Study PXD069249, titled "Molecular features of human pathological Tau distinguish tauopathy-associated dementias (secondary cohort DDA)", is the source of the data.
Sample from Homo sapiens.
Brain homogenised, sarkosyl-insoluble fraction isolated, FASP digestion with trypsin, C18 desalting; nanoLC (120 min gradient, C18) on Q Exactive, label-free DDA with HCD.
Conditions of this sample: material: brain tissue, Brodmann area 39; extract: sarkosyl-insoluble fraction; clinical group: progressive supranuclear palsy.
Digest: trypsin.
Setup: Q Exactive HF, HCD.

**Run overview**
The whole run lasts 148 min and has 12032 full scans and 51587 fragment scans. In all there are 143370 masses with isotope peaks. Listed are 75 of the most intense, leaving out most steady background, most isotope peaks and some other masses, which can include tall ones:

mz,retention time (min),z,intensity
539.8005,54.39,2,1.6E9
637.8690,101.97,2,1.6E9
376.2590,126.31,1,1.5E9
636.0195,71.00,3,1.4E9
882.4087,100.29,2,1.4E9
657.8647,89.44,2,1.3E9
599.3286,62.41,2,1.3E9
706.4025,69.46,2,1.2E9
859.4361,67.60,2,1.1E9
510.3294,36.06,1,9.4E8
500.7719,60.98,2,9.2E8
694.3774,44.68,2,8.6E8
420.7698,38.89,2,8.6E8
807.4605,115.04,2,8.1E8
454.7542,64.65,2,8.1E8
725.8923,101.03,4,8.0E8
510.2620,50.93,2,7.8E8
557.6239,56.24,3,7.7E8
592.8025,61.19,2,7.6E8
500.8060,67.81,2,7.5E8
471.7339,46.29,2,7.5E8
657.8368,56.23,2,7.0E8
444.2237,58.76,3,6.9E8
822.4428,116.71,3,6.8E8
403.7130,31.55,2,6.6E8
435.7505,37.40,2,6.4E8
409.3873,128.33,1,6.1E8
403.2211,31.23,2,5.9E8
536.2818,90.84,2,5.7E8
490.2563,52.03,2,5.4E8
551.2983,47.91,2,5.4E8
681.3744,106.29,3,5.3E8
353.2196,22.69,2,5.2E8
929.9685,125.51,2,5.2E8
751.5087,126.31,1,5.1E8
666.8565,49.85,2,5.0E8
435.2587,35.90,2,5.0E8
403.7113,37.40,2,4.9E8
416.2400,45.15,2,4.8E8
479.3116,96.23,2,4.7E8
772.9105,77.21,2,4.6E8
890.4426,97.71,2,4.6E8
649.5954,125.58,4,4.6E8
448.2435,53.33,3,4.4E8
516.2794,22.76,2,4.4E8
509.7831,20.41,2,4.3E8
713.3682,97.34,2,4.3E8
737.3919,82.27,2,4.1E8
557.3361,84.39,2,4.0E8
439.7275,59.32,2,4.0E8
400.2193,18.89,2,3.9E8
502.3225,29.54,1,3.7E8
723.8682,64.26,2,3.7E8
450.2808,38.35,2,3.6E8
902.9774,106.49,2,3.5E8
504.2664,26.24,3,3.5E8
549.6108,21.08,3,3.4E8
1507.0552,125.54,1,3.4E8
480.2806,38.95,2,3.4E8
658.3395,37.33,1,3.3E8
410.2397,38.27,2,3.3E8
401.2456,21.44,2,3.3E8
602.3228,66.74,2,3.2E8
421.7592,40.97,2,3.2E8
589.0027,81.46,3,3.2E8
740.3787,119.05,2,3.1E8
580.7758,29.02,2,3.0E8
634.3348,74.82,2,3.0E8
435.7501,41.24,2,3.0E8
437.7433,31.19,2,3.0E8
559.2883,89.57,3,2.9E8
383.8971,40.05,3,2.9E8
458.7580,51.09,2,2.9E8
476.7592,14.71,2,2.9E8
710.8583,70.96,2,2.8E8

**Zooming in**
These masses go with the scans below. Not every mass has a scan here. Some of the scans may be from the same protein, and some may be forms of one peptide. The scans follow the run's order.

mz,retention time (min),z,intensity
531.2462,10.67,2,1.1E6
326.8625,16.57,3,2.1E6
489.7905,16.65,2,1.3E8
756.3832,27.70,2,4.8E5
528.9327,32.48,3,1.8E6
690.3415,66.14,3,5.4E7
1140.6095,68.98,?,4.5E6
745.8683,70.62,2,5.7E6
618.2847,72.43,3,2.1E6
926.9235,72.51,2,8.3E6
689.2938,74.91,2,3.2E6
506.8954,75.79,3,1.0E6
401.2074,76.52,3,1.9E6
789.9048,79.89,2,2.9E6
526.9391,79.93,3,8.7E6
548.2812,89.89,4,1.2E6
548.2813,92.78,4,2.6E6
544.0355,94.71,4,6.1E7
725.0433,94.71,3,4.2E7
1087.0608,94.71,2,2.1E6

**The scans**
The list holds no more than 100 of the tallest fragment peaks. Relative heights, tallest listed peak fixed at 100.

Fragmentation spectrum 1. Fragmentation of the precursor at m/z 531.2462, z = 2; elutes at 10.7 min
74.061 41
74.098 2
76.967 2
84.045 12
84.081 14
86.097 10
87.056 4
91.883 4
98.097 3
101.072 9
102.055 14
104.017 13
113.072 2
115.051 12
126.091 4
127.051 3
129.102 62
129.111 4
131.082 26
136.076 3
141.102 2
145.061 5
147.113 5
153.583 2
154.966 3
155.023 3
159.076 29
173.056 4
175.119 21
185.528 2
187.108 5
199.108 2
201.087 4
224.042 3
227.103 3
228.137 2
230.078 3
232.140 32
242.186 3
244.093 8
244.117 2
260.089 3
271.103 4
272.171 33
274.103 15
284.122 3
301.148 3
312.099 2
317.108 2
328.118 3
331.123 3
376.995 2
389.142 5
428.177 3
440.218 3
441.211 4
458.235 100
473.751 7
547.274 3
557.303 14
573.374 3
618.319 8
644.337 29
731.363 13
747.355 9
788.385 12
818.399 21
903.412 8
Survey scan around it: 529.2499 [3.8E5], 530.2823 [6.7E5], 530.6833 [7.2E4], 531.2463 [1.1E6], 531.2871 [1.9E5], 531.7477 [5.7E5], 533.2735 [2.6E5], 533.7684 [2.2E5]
Peak labels: 74.06 is a1; 84.05 is imm. E-H2O; 102.06 is imm. E; 127.05 is internal GS-H2O; 131.08 is a2; 145.06 is internal GS; 159.08 is b2; 173.06 is internal GN(deam); 175.12 is y1; 187.11 is internal SV; 199.11 is internal PE-CO; 227.10 is internal PE; 230.08 is internal GN(deam)G; 232.14 is y2; 260.09 is internal N(deam)GS; 274.10 is b3; 284.12 is internal PEG; 317.11 is internal GN(deam)GS; 331.12 is b4; 440.22 is y4-H2O; 441.21 is y4-NH3; 458.24 is y4; 557.30 is y5; 644.34 is y6; 731.36 is y7; 788.39 is y8; 903.41 is y9
Match: TGN(deam)GSSVPEGR
Confidence in the match: 0.99
Protein: Isoform 6 of Calcium/calmodulin-dependent protein kinase type II subunit gamma (CAMK2G, Q13555-6) (or a close relative)

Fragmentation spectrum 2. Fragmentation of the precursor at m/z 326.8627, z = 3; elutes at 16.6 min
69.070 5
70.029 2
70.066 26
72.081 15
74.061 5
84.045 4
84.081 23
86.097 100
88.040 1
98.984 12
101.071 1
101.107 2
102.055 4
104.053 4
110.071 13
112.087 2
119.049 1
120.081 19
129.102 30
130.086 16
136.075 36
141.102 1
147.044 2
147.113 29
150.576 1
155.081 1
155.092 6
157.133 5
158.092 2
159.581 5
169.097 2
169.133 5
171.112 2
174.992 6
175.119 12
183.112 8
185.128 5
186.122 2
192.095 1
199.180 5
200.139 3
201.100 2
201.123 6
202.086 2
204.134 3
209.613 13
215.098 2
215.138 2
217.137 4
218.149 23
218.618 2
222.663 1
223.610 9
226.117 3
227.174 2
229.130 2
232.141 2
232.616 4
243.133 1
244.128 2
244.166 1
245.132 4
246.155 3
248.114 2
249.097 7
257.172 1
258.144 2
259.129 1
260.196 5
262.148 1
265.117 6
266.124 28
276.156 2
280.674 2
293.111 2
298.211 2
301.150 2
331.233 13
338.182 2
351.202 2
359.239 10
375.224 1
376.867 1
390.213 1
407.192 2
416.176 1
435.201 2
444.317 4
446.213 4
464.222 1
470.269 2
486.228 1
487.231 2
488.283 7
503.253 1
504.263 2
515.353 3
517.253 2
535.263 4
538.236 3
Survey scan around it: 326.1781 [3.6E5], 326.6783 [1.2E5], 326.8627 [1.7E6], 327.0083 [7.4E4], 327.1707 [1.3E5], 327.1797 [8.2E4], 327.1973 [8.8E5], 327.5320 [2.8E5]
Peak labels: 70.07 is imm. P; 74.06 is y1++; 84.05 is imm. Q-NH3; 84.08 is imm. K-NH3; 86.10 is imm. L/I; 101.07 is imm. Q; 101.11 is imm. K; 110.07 is imm. H; 129.10 is y1-H2O; 130.09 is y1-NH3; 147.11 is y1; 157.13 is internal AI-CO; 185.13 is internal AI; 199.18 is internal II-CO; 200.14 is y2-H2O; 201.12 is y2-NH3; 218.15 is y2; 222.66 is y4++; 223.61 is b4-H2O++; 226.12 is internal QP; 227.17 is internal II; 232.62 is b4++; 248.11 is b2-H2O; 249.10 is b2-NH3; 259.13 is b5-H2O++; 266.12 is b2; 298.21 is internal AII; 331.23 is y3; 444.32 is y4; 446.21 is b4-H2O; 464.22 is b4; 515.35 is y5; 517.25 is b5-H2O; 535.26 is b5
Match: HQPTAIIAK
Confidence in the match: 0.99
Protein: Transketolase (TKT, P29401)

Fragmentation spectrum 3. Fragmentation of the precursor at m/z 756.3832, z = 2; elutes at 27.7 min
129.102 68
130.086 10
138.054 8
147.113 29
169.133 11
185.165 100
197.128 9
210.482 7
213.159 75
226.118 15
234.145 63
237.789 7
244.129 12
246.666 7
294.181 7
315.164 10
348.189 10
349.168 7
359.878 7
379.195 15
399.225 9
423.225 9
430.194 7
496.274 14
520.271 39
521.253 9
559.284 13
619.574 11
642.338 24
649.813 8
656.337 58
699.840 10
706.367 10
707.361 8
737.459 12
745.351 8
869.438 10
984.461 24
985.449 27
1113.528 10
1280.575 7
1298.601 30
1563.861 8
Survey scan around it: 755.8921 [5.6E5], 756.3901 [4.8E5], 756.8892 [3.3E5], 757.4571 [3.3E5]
Peak labels: 129.10 is y1-H2O; 130.09 is y1-NH3; 147.11 is y1; 185.17 is a2; 213.16 is b2; 234.15 is y2; 244.13 is internal DK; 315.16 is internal ADK; 348.19 is y3; 399.23 is b4; 430.19 is internal ADKD; 520.27 is y5; 642.34 is b6; 649.81 is y12++; 706.37 is y7; 869.44 is y8; 984.46 is y9; 1298.60 is y12
Match: IVADKDYSVTANSK with an M+1 precursor
Confidence in the match: 0.60
Close rivals: IVADKDYSVTAN(deam)SK 0.25; something else 0.15
Protein: L-lactate dehydrogenase B chain (LDHB, P07195)

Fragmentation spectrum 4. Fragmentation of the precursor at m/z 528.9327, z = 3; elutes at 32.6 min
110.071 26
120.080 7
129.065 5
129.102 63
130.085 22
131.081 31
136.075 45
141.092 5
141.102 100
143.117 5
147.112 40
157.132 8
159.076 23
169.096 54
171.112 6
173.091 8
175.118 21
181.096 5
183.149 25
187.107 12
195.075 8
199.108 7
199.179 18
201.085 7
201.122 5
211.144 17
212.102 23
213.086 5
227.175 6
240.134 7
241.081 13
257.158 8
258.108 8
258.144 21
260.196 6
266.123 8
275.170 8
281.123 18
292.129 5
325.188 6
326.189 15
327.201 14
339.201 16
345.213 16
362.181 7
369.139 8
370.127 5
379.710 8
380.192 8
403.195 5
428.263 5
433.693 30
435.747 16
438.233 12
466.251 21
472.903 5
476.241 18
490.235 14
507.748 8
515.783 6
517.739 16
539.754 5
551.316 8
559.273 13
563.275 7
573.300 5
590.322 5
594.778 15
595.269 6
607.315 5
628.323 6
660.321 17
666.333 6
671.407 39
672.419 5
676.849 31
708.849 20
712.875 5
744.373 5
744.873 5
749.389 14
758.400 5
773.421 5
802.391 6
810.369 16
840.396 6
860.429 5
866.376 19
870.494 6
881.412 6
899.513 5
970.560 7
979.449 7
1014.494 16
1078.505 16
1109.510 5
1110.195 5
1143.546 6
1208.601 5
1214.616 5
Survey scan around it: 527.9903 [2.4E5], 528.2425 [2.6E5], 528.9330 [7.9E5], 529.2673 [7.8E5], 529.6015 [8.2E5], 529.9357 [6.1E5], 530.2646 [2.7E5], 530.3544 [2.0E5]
Peak labels: 110.07 is imm. H; 129.10 is y1-H2O; 130.09 is y1-NH3; 136.08 is imm. Y; 141.10 is a2; 147.11 is y1; 169.10 is b2; 257.16 is y2-H2O; 258.14 is y2-NH3; 275.17 is y2; 339.20 is internal PLQ; 438.23 is y3; 472.90 is y11+++; 517.74 is b9++; 539.75 is y8++; 551.32 is y4; 594.78 is y9-H2O++; 595.27 is y9-NH3++; 628.32 is y10-CH4SO++; 660.32 is y10++; 676.85 is y11-CH4SO++; 708.85 is y11++; 744.37 is y12++; 744.87 is y12++ iso1; 1014.49 is y8-CH4SO
Match: PAPLQHQM(ox)DIYQK
Confidence in the match: 0.99
Protein: Transketolase (TKT, P29401)

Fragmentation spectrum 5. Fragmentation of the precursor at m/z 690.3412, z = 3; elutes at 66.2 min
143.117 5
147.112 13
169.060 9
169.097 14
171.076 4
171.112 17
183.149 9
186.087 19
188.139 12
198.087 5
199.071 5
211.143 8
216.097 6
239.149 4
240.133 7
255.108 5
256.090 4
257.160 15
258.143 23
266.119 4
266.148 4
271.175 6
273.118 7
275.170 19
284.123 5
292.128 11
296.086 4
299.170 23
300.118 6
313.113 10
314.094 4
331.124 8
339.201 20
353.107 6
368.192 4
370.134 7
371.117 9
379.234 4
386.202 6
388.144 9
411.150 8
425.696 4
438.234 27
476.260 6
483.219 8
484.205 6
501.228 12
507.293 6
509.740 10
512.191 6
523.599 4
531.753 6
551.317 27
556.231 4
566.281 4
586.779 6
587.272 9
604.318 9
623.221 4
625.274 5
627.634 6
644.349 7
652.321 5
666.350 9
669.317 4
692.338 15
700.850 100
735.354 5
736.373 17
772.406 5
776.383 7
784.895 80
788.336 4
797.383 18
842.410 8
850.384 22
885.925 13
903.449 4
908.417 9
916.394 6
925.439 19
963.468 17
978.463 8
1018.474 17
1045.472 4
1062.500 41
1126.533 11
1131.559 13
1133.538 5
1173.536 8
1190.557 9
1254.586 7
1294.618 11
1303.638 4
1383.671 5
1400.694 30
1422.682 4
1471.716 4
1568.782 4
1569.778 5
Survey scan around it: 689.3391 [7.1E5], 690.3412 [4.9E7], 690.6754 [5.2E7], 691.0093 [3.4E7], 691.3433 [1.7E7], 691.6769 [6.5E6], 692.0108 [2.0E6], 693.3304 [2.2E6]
Relative to scan 4, this peptide measures about 484.23 Da heavier. The peaks in common include that scan's y1, y2, y3 and y4.
Peak labels: 143.12 is a2; 147.11 is y1; 169.10 is internal PA; 171.11 is b2; 183.15 is internal PL-CO; 186.09 is internal GQ; 198.09 is internal QS-H2O; 211.14 is internal PL; 216.10 is internal QS; 255.11 is internal GQS-H2O; 257.16 is y2-H2O; 258.14 is y2-NH3; 266.15 is internal PAP; 271.18 is a3; 273.12 is internal GQS; 275.17 is y2; 284.12 is internal DPA; 292.13 is internal YQ; 299.17 is b3; 300.12 is internal SDP; 313.11 is internal QSD-H2O; 331.12 is internal QSD; 339.20 is internal PLQ; 368.19 is b4-H2O; 379.23 is internal PAPL; 386.20 is b4; 388.14 is internal GQSD; 438.23 is y3; 476.26 is internal PLQH; 483.22 is b5-H2O; 484.21 is b5-NH3; 501.23 is b5; 507.29 is internal PAPLQ; 512.19 is internal HQMD; 531.75 is y8++; 551.32 is y4; 586.78 is y9-H2O++; 587.27 is y9-NH3++; 604.32 is internal PLQHQ; 644.35 is internal PAPLQH; 652.32 is y10++; 669.32 is b7; 692.34 is y11-NH3++; 700.85 is y11++; 735.35 is internal PLQHQM; 736.37 is y12++; 776.38 is y13-NH3++; 784.90 is y13++; 797.38 is y6; 842.41 is y14++; 885.93 is y15++; 908.42 is y7-NH3; 925.44 is y7; 978.46 is y17++; 1045.47 is y8-NH3; 1062.50 is y8; 1173.54 is y9-NH3; 1190.56 is y9; 1303.64 is y10; 1383.67 is y11-NH3; 1400.69 is y11; 1568.78 is y13; 1569.78 is y13 iso1
Match: LGQSDPAPLQHQMDIYQK
Confidence in the match: 0.99
Protein: Transketolase (TKT, P29401)

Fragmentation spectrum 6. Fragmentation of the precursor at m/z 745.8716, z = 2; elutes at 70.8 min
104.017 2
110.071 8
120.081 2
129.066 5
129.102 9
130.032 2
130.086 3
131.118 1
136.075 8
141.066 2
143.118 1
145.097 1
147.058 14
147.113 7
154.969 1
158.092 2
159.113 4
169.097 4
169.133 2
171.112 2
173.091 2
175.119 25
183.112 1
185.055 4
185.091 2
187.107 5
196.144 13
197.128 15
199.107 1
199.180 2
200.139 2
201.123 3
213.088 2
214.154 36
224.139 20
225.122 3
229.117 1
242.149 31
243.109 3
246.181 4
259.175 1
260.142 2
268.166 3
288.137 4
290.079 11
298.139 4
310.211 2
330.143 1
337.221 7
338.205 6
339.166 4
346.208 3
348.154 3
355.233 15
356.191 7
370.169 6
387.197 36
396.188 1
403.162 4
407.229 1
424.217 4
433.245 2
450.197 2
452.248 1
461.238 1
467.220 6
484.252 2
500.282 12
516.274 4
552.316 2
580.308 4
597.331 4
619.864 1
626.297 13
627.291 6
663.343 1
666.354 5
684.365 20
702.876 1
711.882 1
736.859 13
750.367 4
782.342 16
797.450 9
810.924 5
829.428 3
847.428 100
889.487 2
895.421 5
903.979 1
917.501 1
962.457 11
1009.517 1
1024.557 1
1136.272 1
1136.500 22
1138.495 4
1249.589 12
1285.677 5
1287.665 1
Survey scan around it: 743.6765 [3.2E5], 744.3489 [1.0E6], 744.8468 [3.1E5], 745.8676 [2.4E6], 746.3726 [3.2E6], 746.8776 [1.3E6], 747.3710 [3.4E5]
Peak labels: 136.08 is imm. Y; 158.09 is y1-NH3; 175.12 is y1; 185.09 is internal PS; 213.09 is internal DP; 214.15 is a2; 224.14 is b2-H2O; 225.12 is b2-NH3; 242.15 is b2; 260.14 is internal IC(pam)-CO; 288.14 is internal IC(pam); 290.08 is internal C(pam)D; 330.14 is internal PSY-H2O; 337.22 is b3-H2O; 338.21 is b3-NH3; 348.15 is internal PSY; 355.23 is b3; 370.17 is y3-NH3; 387.20 is y3; 403.16 is internal IC(pam)D; 424.22 is y7++; 461.24 is internal PSYI; 500.28 is y4; 626.30 is b5-H2O; 663.34 is y5; 736.86 is precursor-H2O++; 847.43 is y7; 962.46 is y8; 1136.50 is y9; 1249.59 is y10
Match: QLIC(pam)DPSYIPDR
Confidence in the match: 0.99
Protein: Rab GDP dissociation inhibitor alpha (GDI1, P31150)

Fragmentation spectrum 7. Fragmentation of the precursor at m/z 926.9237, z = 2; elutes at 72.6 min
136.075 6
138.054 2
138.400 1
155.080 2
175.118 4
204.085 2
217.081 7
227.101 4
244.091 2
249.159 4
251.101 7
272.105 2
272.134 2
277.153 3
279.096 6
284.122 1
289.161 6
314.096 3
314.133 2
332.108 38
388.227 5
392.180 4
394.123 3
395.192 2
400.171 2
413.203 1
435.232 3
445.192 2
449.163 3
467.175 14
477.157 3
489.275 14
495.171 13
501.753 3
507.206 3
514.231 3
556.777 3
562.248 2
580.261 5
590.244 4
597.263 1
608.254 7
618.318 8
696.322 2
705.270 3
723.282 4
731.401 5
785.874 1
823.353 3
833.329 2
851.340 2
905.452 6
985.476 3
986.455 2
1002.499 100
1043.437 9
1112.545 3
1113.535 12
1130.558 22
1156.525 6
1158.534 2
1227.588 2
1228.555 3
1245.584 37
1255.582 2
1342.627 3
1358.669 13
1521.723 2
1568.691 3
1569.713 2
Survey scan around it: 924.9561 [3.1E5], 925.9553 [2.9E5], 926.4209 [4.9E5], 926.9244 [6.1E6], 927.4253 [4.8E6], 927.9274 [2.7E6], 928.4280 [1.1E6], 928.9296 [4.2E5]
Peak labels: 136.08 is imm. Y; 175.12 is y1; 217.08 is b2; 244.09 is internal DQ; 249.16 is internal YL-CO; 251.10 is internal DY-CO; 272.11 is internal PC(pam); 272.13 is y2-NH3; 277.15 is internal YL; 279.10 is internal DY; 289.16 is y2; 314.10 is b3-H2O; 332.11 is b3; 388.23 is y3; 392.18 is internal DYL; 394.12 is internal DDY; 467.18 is a4; 477.16 is b4-H2O; 489.28 is y4; 495.17 is b4; 501.75 is y8++; 507.21 is internal DDYL; 514.23 is internal PC(pam)LE; 556.78 is y9-H2O++; 580.26 is a5; 590.24 is b5-H2O; 608.25 is b5; 618.32 is y5; 705.27 is b6-H2O; 723.28 is b6; 731.40 is y6; 833.33 is b7-H2O; 851.34 is b7; 905.45 is y7; 985.48 is y8-NH3; 1002.50 is y8; 1112.55 is y9-H2O; 1113.54 is y9-NH3; 1130.56 is y9; 1228.56 is y10-NH3; 1245.58 is y10; 1358.67 is y11; 1521.72 is y12
Match: TDDYLDQPC(pam)LETVNR
Confidence in the match: 0.99
Protein: Rab GDP dissociation inhibitor alpha (GDI1, P31150)
Likely interfering peptide: GPEPESVIGYSGEDYPR/2 at m/z 926.42, with 155.08 is b2; 284.12 is b3; 435.23 is y3; 696.32 is b7; 823.35 is y7; 1043.44 is y9; 1156.53 is y10; 1255.58 is y11; 1342.63 is y12

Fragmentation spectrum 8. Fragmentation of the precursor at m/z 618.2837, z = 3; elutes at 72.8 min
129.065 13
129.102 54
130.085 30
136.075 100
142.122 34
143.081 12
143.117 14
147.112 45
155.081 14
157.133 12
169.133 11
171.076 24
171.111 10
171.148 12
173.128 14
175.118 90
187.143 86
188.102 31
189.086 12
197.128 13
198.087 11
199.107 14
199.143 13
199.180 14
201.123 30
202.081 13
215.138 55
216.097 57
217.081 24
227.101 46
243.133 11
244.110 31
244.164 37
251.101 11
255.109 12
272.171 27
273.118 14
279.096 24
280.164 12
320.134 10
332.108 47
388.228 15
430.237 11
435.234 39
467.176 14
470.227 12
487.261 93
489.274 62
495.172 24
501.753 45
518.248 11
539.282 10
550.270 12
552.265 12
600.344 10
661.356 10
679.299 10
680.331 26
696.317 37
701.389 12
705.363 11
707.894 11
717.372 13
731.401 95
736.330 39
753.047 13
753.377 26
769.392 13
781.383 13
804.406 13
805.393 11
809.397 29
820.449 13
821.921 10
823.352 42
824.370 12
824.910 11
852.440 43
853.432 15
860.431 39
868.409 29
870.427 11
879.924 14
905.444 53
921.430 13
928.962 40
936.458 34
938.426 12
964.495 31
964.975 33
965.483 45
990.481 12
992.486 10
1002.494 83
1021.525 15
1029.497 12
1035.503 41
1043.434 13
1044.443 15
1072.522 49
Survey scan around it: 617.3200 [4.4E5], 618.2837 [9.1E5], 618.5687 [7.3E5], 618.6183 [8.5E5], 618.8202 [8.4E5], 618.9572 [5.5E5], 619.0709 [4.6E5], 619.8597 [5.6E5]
Same neutral mass as scan 7, at another charge and at about the same time. Shared peaks include that scan's b4, y1, y3, y4, y6, y7, y8 and y8++.
Peak labels: 136.08 is imm. Y; 175.12 is y1; 189.09 is a2; 217.08 is b2; 332.11 is b3; 388.23 is y3; 467.18 is a4; 489.27 is y4; 495.17 is b4; 501.75 is y8++; 731.40 is y6; 905.44 is y7; 1002.49 is y8
Match: TDDYLDQPC(pam)LETVNR
Confidence in the match: 0.99
Protein: Rab GDP dissociation inhibitor alpha (GDI1, P31150)

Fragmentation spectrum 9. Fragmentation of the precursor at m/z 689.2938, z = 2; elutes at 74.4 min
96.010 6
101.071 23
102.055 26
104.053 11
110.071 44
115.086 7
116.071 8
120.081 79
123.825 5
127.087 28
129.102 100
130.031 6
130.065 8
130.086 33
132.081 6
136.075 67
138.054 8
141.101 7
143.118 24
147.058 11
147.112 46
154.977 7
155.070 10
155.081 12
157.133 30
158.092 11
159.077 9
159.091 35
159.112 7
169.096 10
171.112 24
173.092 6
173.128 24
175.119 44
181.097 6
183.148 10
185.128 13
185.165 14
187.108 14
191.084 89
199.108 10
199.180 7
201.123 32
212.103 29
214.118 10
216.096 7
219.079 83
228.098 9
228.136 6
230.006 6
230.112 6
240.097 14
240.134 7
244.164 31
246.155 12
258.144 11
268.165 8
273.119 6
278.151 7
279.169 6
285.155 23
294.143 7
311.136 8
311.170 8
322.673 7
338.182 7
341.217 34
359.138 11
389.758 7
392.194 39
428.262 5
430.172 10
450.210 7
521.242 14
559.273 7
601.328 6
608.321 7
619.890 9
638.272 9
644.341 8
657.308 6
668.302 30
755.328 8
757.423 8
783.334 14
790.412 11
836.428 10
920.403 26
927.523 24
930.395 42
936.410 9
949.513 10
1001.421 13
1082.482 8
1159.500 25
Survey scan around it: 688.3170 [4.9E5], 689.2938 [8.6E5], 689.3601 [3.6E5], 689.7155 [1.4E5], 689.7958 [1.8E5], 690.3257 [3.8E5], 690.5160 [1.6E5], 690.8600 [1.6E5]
Peak labels: 102.06 is imm. E; 104.05 is imm. M; 120.08 is imm. F; 129.10 is y1-H2O; 130.09 is y1-NH3; 147.11 is y1; 155.08 is b2-CH4SO; 191.08 is a2; 212.10 is b3-CH4SO; 219.08 is b2; 230.11 is internal AGT; 278.15 is y2; 359.14 is b4-H2O; 392.19 is y3; 430.17 is b5-H2O; 521.24 is y4; 668.30 is y5; 783.33 is y6; 930.40 is y7; 1001.42 is y8; 1159.50 is y10
Match: M(ox)AGTAFDFENMK
Confidence in the match: 0.99
Protein: Rab GDP dissociation inhibitor alpha (GDI1, P31150)

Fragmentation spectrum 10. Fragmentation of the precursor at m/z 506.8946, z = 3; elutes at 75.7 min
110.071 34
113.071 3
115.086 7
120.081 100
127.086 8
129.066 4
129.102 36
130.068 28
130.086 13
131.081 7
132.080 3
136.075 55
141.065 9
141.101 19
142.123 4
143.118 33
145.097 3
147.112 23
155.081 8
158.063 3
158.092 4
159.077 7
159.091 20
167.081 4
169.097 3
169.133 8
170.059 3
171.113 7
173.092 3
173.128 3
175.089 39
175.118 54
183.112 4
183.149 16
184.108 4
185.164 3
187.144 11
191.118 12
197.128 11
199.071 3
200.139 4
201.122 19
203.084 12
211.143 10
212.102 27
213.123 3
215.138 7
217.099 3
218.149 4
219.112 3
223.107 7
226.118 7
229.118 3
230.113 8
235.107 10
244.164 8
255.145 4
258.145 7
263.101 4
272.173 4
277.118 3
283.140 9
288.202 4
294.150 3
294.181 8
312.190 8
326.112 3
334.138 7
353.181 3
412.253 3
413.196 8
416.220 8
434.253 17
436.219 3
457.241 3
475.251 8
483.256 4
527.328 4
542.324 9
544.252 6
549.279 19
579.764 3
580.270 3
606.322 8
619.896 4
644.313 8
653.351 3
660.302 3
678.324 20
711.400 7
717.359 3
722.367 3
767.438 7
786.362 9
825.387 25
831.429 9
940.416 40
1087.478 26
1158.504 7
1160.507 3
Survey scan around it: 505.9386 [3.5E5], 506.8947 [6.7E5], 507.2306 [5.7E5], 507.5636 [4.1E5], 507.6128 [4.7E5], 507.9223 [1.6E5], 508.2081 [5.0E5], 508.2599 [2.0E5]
Peak labels: 120.08 is imm. F; 158.09 is y1-NH3; 175.09 is a2; 175.12 is y1; 203.08 is b2; 212.10 is internal AGT-H2O; 230.11 is internal AGT; 334.14 is internal AFD; 413.20 is y6++; 434.25 is y3; 544.25 is y8++; 549.28 is y4; 579.76 is y9++; 580.27 is y9++ iso1; 660.30 is y5-H2O; 678.32 is y5; 825.39 is y6; 940.42 is y7; 1087.48 is y8
Match: MAGTAFDFEN(deam)MKR
Confidence in the match: 0.99
Protein: Rab GDP dissociation inhibitor alpha (GDI1, P31150)

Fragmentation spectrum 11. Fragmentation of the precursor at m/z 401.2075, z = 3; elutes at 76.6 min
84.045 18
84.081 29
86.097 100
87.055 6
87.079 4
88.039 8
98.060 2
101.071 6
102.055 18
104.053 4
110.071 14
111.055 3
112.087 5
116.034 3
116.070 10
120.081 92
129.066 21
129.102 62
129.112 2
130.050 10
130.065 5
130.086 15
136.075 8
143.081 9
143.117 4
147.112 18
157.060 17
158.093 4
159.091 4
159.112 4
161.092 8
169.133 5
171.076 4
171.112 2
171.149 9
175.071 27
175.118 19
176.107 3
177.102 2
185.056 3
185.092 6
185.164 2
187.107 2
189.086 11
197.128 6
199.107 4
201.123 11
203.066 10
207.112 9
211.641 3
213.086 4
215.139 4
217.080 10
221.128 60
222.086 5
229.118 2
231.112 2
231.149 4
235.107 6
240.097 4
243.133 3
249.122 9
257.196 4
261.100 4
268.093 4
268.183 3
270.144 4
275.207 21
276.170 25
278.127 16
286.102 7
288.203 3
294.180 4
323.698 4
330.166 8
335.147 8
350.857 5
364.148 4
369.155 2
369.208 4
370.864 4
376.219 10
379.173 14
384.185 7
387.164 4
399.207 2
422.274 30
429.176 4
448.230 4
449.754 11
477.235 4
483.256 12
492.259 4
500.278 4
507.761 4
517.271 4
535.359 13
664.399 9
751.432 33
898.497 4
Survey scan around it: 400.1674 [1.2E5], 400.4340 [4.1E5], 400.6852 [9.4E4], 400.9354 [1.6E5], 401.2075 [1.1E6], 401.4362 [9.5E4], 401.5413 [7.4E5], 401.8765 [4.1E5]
Peak labels: 84.05 is imm. E-H2O; 84.08 is imm. K-NH3; 86.10 is imm. L/I; 88.04 is a1; 102.06 is imm. E; 120.08 is imm. F; 129.10 is y1-H2O; 130.09 is y1-NH3; 147.11 is y1; 175.07 is a2; 185.06 is b2-H2O; 203.07 is b2; 211.64 is y3++; 257.20 is y2-H2O; 268.18 is y4++; 275.21 is y2; 286.10 is b3-H2O; 323.70 is y5-H2O++; 330.17 is internal SEI; 364.15 is internal FSE; 376.22 is y6++; 422.27 is y3; 449.75 is y7++; 477.24 is internal FSEI; 500.28 is y8++; 535.36 is y4; 664.40 is y5; 751.43 is y6; 898.50 is y7
Match: N(deam)STFSEIFKK
Confidence in the match: 0.98
Protein: Transketolase (TKT, P29401)

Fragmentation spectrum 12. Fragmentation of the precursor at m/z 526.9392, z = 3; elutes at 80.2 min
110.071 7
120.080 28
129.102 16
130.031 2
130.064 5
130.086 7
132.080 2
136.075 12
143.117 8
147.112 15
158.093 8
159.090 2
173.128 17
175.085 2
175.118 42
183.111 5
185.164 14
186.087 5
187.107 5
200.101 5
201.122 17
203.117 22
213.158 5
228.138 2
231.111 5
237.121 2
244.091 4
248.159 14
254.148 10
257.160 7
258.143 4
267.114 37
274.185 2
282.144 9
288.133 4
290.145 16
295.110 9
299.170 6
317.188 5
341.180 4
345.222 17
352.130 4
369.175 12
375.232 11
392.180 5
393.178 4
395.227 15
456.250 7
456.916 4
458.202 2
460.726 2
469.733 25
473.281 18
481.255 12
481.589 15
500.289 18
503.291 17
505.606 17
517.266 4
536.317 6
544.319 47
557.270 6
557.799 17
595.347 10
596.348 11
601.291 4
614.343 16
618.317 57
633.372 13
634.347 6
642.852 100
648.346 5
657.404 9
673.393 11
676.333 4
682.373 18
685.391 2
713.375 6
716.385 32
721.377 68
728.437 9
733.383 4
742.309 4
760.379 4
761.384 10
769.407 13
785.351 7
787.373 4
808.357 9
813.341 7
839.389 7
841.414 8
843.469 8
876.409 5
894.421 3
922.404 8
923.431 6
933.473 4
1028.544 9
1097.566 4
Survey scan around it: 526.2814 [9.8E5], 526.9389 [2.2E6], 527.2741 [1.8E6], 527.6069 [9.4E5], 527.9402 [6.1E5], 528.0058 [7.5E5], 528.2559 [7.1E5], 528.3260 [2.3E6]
Peak labels: 120.08 is imm. F; 158.09 is y1-NH3; 175.12 is y1; 231.11 is b2-CH4SO; 257.16 is y2-NH3; 267.11 is a2; 274.19 is y2; 288.13 is b3-CH4SO; 295.11 is b2; 299.17 is internal QAV; 345.22 is y3; 352.13 is b3; 456.25 is y4-NH3; 473.28 is y4; 500.29 is y9++; 505.61 is precursor-CH4SO+++; 544.32 is y5; 557.80 is y10++; 614.34 is y11++; 642.85 is y12++; 657.40 is y6; 716.39 is y13++; 728.44 is y7; 787.37 is b7-CH4SO; 843.47 is y8; 922.40 is b8; 1097.57 is y10-NH3
Match: M(ox)FGIDRDAIAQAVR
Confidence in the match: 0.99
Protein: Transketolase (TKT, P29401)

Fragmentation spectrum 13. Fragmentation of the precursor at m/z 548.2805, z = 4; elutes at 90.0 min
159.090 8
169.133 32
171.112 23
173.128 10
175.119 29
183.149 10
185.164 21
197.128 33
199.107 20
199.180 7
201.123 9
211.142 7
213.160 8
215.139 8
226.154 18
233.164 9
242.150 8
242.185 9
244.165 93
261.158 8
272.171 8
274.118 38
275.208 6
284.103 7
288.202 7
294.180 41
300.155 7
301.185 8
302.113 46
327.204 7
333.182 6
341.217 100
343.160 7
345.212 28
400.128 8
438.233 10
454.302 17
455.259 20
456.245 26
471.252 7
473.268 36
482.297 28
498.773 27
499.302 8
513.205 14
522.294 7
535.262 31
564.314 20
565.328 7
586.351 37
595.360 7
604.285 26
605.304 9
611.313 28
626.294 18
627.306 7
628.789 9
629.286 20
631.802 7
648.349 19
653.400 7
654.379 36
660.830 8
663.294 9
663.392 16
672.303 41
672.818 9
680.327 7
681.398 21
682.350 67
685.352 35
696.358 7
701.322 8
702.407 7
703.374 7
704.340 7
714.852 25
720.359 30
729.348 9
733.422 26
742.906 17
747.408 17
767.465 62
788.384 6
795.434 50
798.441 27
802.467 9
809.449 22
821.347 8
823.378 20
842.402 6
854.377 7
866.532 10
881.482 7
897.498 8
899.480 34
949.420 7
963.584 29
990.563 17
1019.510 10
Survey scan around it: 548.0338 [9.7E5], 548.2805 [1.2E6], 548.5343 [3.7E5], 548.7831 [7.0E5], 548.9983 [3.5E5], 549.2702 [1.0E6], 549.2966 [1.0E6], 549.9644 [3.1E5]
Peak labels: 226.15 is y2-H2O; 242.19 is b2; 244.17 is y2; 327.20 is y3-H2O; 345.21 is y3; 455.26 is y4-H2O; 456.25 is y4-NH3; 473.27 is y4; 535.26 is b14+++; 564.31 is y10++; 586.35 is y5; 628.79 is b11++; 629.29 is b11++ iso1; 663.29 is b12-H2O++; 672.30 is b12++; 733.42 is y6; 821.35 is b7; 990.56 is y9
Match: LKGEM(ox)MDLQHGSLFLQTPK with an M+1 precursor
Confidence in the match: 0.80
Close rivals: something else 0.20
Protein: L-lactate dehydrogenase B chain (LDHB, P07195), if the peptide is right

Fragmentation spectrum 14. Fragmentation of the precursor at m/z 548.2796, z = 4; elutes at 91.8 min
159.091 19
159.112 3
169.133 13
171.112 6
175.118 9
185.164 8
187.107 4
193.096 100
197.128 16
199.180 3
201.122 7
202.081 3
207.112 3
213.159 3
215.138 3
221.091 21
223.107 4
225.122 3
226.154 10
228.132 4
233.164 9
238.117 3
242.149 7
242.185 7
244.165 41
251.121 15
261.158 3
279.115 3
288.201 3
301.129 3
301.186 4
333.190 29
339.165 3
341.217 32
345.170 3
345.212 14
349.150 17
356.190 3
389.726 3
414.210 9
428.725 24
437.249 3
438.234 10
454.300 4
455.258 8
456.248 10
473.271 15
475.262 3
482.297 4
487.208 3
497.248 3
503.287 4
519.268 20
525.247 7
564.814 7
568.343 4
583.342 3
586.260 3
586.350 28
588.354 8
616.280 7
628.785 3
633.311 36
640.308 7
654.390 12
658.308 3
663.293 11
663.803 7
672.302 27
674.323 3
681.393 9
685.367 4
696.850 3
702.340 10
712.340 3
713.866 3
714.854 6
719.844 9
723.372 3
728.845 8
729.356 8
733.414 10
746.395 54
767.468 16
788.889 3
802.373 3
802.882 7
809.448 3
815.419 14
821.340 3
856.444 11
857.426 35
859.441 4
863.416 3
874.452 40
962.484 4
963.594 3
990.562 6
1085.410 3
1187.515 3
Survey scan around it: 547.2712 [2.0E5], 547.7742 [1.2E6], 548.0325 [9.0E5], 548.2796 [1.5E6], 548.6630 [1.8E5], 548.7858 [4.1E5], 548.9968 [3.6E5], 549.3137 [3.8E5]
Peak labels: 226.15 is y2-H2O; 228.13 is y4-H2O++; 242.19 is b2; 244.17 is y2; 345.21 is y3; 455.26 is y4-H2O; 456.25 is y4-NH3; 473.27 is y4; 568.34 is y5-H2O; 586.35 is y5; 628.79 is b11++; 663.29 is b12-H2O++; 663.80 is b12-NH3++; 672.30 is b12++; 719.84 is b13-H2O++; 728.85 is b13++; 733.41 is y6; 802.37 is b14++; 802.88 is b14++ iso1; 821.34 is b7; 990.56 is y9
Match: LKGEM(ox)MDLQHGSLFLQTPK with an M+1 precursor
Confidence in the match: 0.85
Close rivals: something else 0.15
Protein: L-lactate dehydrogenase B chain (LDHB, P07195)

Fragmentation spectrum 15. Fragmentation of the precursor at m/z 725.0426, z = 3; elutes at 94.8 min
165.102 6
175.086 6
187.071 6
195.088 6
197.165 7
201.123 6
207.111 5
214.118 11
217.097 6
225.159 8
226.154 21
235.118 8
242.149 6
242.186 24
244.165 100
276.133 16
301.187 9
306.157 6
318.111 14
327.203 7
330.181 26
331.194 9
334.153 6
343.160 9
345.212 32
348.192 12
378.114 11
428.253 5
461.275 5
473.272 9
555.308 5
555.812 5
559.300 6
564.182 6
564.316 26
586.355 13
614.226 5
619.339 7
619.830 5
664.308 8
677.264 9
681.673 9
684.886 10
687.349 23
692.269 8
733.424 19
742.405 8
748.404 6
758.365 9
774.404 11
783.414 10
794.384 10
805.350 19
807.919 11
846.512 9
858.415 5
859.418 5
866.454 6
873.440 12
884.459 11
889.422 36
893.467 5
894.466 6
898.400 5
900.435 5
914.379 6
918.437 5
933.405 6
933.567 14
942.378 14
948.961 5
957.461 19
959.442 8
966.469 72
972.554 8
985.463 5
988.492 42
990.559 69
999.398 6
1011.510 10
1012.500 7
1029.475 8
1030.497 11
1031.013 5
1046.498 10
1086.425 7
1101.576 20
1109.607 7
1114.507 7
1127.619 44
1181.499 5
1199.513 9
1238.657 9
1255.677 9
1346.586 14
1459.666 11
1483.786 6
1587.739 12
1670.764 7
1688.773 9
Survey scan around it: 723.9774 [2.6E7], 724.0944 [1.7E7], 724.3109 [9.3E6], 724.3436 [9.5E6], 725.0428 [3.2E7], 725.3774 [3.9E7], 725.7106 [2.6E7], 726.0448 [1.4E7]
Peak labels: 187.07 is internal GE; 195.09 is internal HG; 201.12 is internal SL; 225.16 is b2-NH3; 226.15 is y2-H2O; 242.15 is internal LQ; 242.19 is b2; 244.17 is y2; 318.11 is internal GEM; 327.20 is y3-H2O; 330.18 is internal SLF-H2O; 345.21 is y3; 348.19 is internal SLF; 378.11 is internal MMD; 428.25 is b4; 461.28 is internal SLFL; 473.27 is y4; 555.31 is y10-H2O++; 555.81 is y10-H2O++ iso1; 564.32 is y10++; 586.36 is y5; 619.34 is y11-H2O++; 619.83 is y11-NH3++; 664.31 is b12++; 684.89 is y12++; 687.35 is y18+++; 733.42 is y6; 794.38 is b14++; 805.35 is b7; 807.92 is y14++; 846.51 is y7; 873.44 is y15++; 900.44 is b8-H2O; 918.44 is b8; 957.46 is y17-H2O++; 966.47 is y17++; 972.55 is y9-H2O; 990.56 is y9; 1029.48 is b9-NH3; 1046.50 is b9; 1109.61 is y10-H2O; 1127.62 is y10; 1238.66 is y11-NH3; 1255.68 is y11; 1483.79 is y13
Match: LKGEMMDLQHGSLFLQTPK
Confidence in the match: 0.99
Protein: L-lactate dehydrogenase B chain (LDHB, P07195)

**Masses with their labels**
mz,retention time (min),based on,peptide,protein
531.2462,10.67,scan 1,TGN(deam)GSSVPEGR,CAMK2G (or a close relative)
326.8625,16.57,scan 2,HQPTAIIAK,TKT
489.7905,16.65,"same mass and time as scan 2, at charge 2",HQPTAIIAK,TKT
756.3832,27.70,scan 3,IVADKDYSVTANSK with an M+1 precursor (uncertain),LDHB
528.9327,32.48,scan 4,PAPLQHQM(ox)DIYQK,TKT
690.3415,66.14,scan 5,LGQSDPAPLQHQMDIYQK,TKT
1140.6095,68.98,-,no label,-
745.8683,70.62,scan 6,QLIC(pam)DPSYIPDR,GDI1
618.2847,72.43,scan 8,TDDYLDQPC(pam)LETVNR,GDI1
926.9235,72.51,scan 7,TDDYLDQPC(pam)LETVNR,GDI1
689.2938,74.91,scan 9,M(ox)AGTAFDFENMK,GDI1
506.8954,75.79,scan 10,MAGTAFDFEN(deam)MKR,GDI1
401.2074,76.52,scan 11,N(deam)STFSEIFKK,TKT
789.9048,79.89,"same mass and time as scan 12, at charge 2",M(ox)FGIDRDAIAQAVR,TKT
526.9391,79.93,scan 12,M(ox)FGIDRDAIAQAVR,TKT
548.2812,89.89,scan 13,LKGEM(ox)MDLQHGSLFLQTPK with an M+1 precursor (uncertain),"LDHB, if the peptide is right"
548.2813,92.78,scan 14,LKGEM(ox)MDLQHGSLFLQTPK with an M+1 precursor,LDHB
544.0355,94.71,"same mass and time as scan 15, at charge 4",LKGEMMDLQHGSLFLQTPK,LDHB
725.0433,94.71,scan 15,LKGEMMDLQHGSLFLQTPK,LDHB
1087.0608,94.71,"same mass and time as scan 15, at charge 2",LKGEMMDLQHGSLFLQTPK,LDHB

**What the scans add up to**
- Scans 2, 4, 5, 11 and 12: 5 peptides of Transketolase (TKT, P29401). These scans cover residues 187-204, 233-241, 344-353 and 604-617 of its 623 residues.
- Scans 3, 14 and 15: 2 peptides of L-lactate dehydrogenase B chain (LDHB, P07195). These scans cover residues 59-91 of its 334 residues. Scan 13 may belong here too.
- Scans 6, 7, 8, 9 and 10: 4 peptides of Rab GDP dissociation inhibitor alpha (GDI1, P31150). These scans cover residues 194-208, 279-290 and 424-436 of its 447 residues.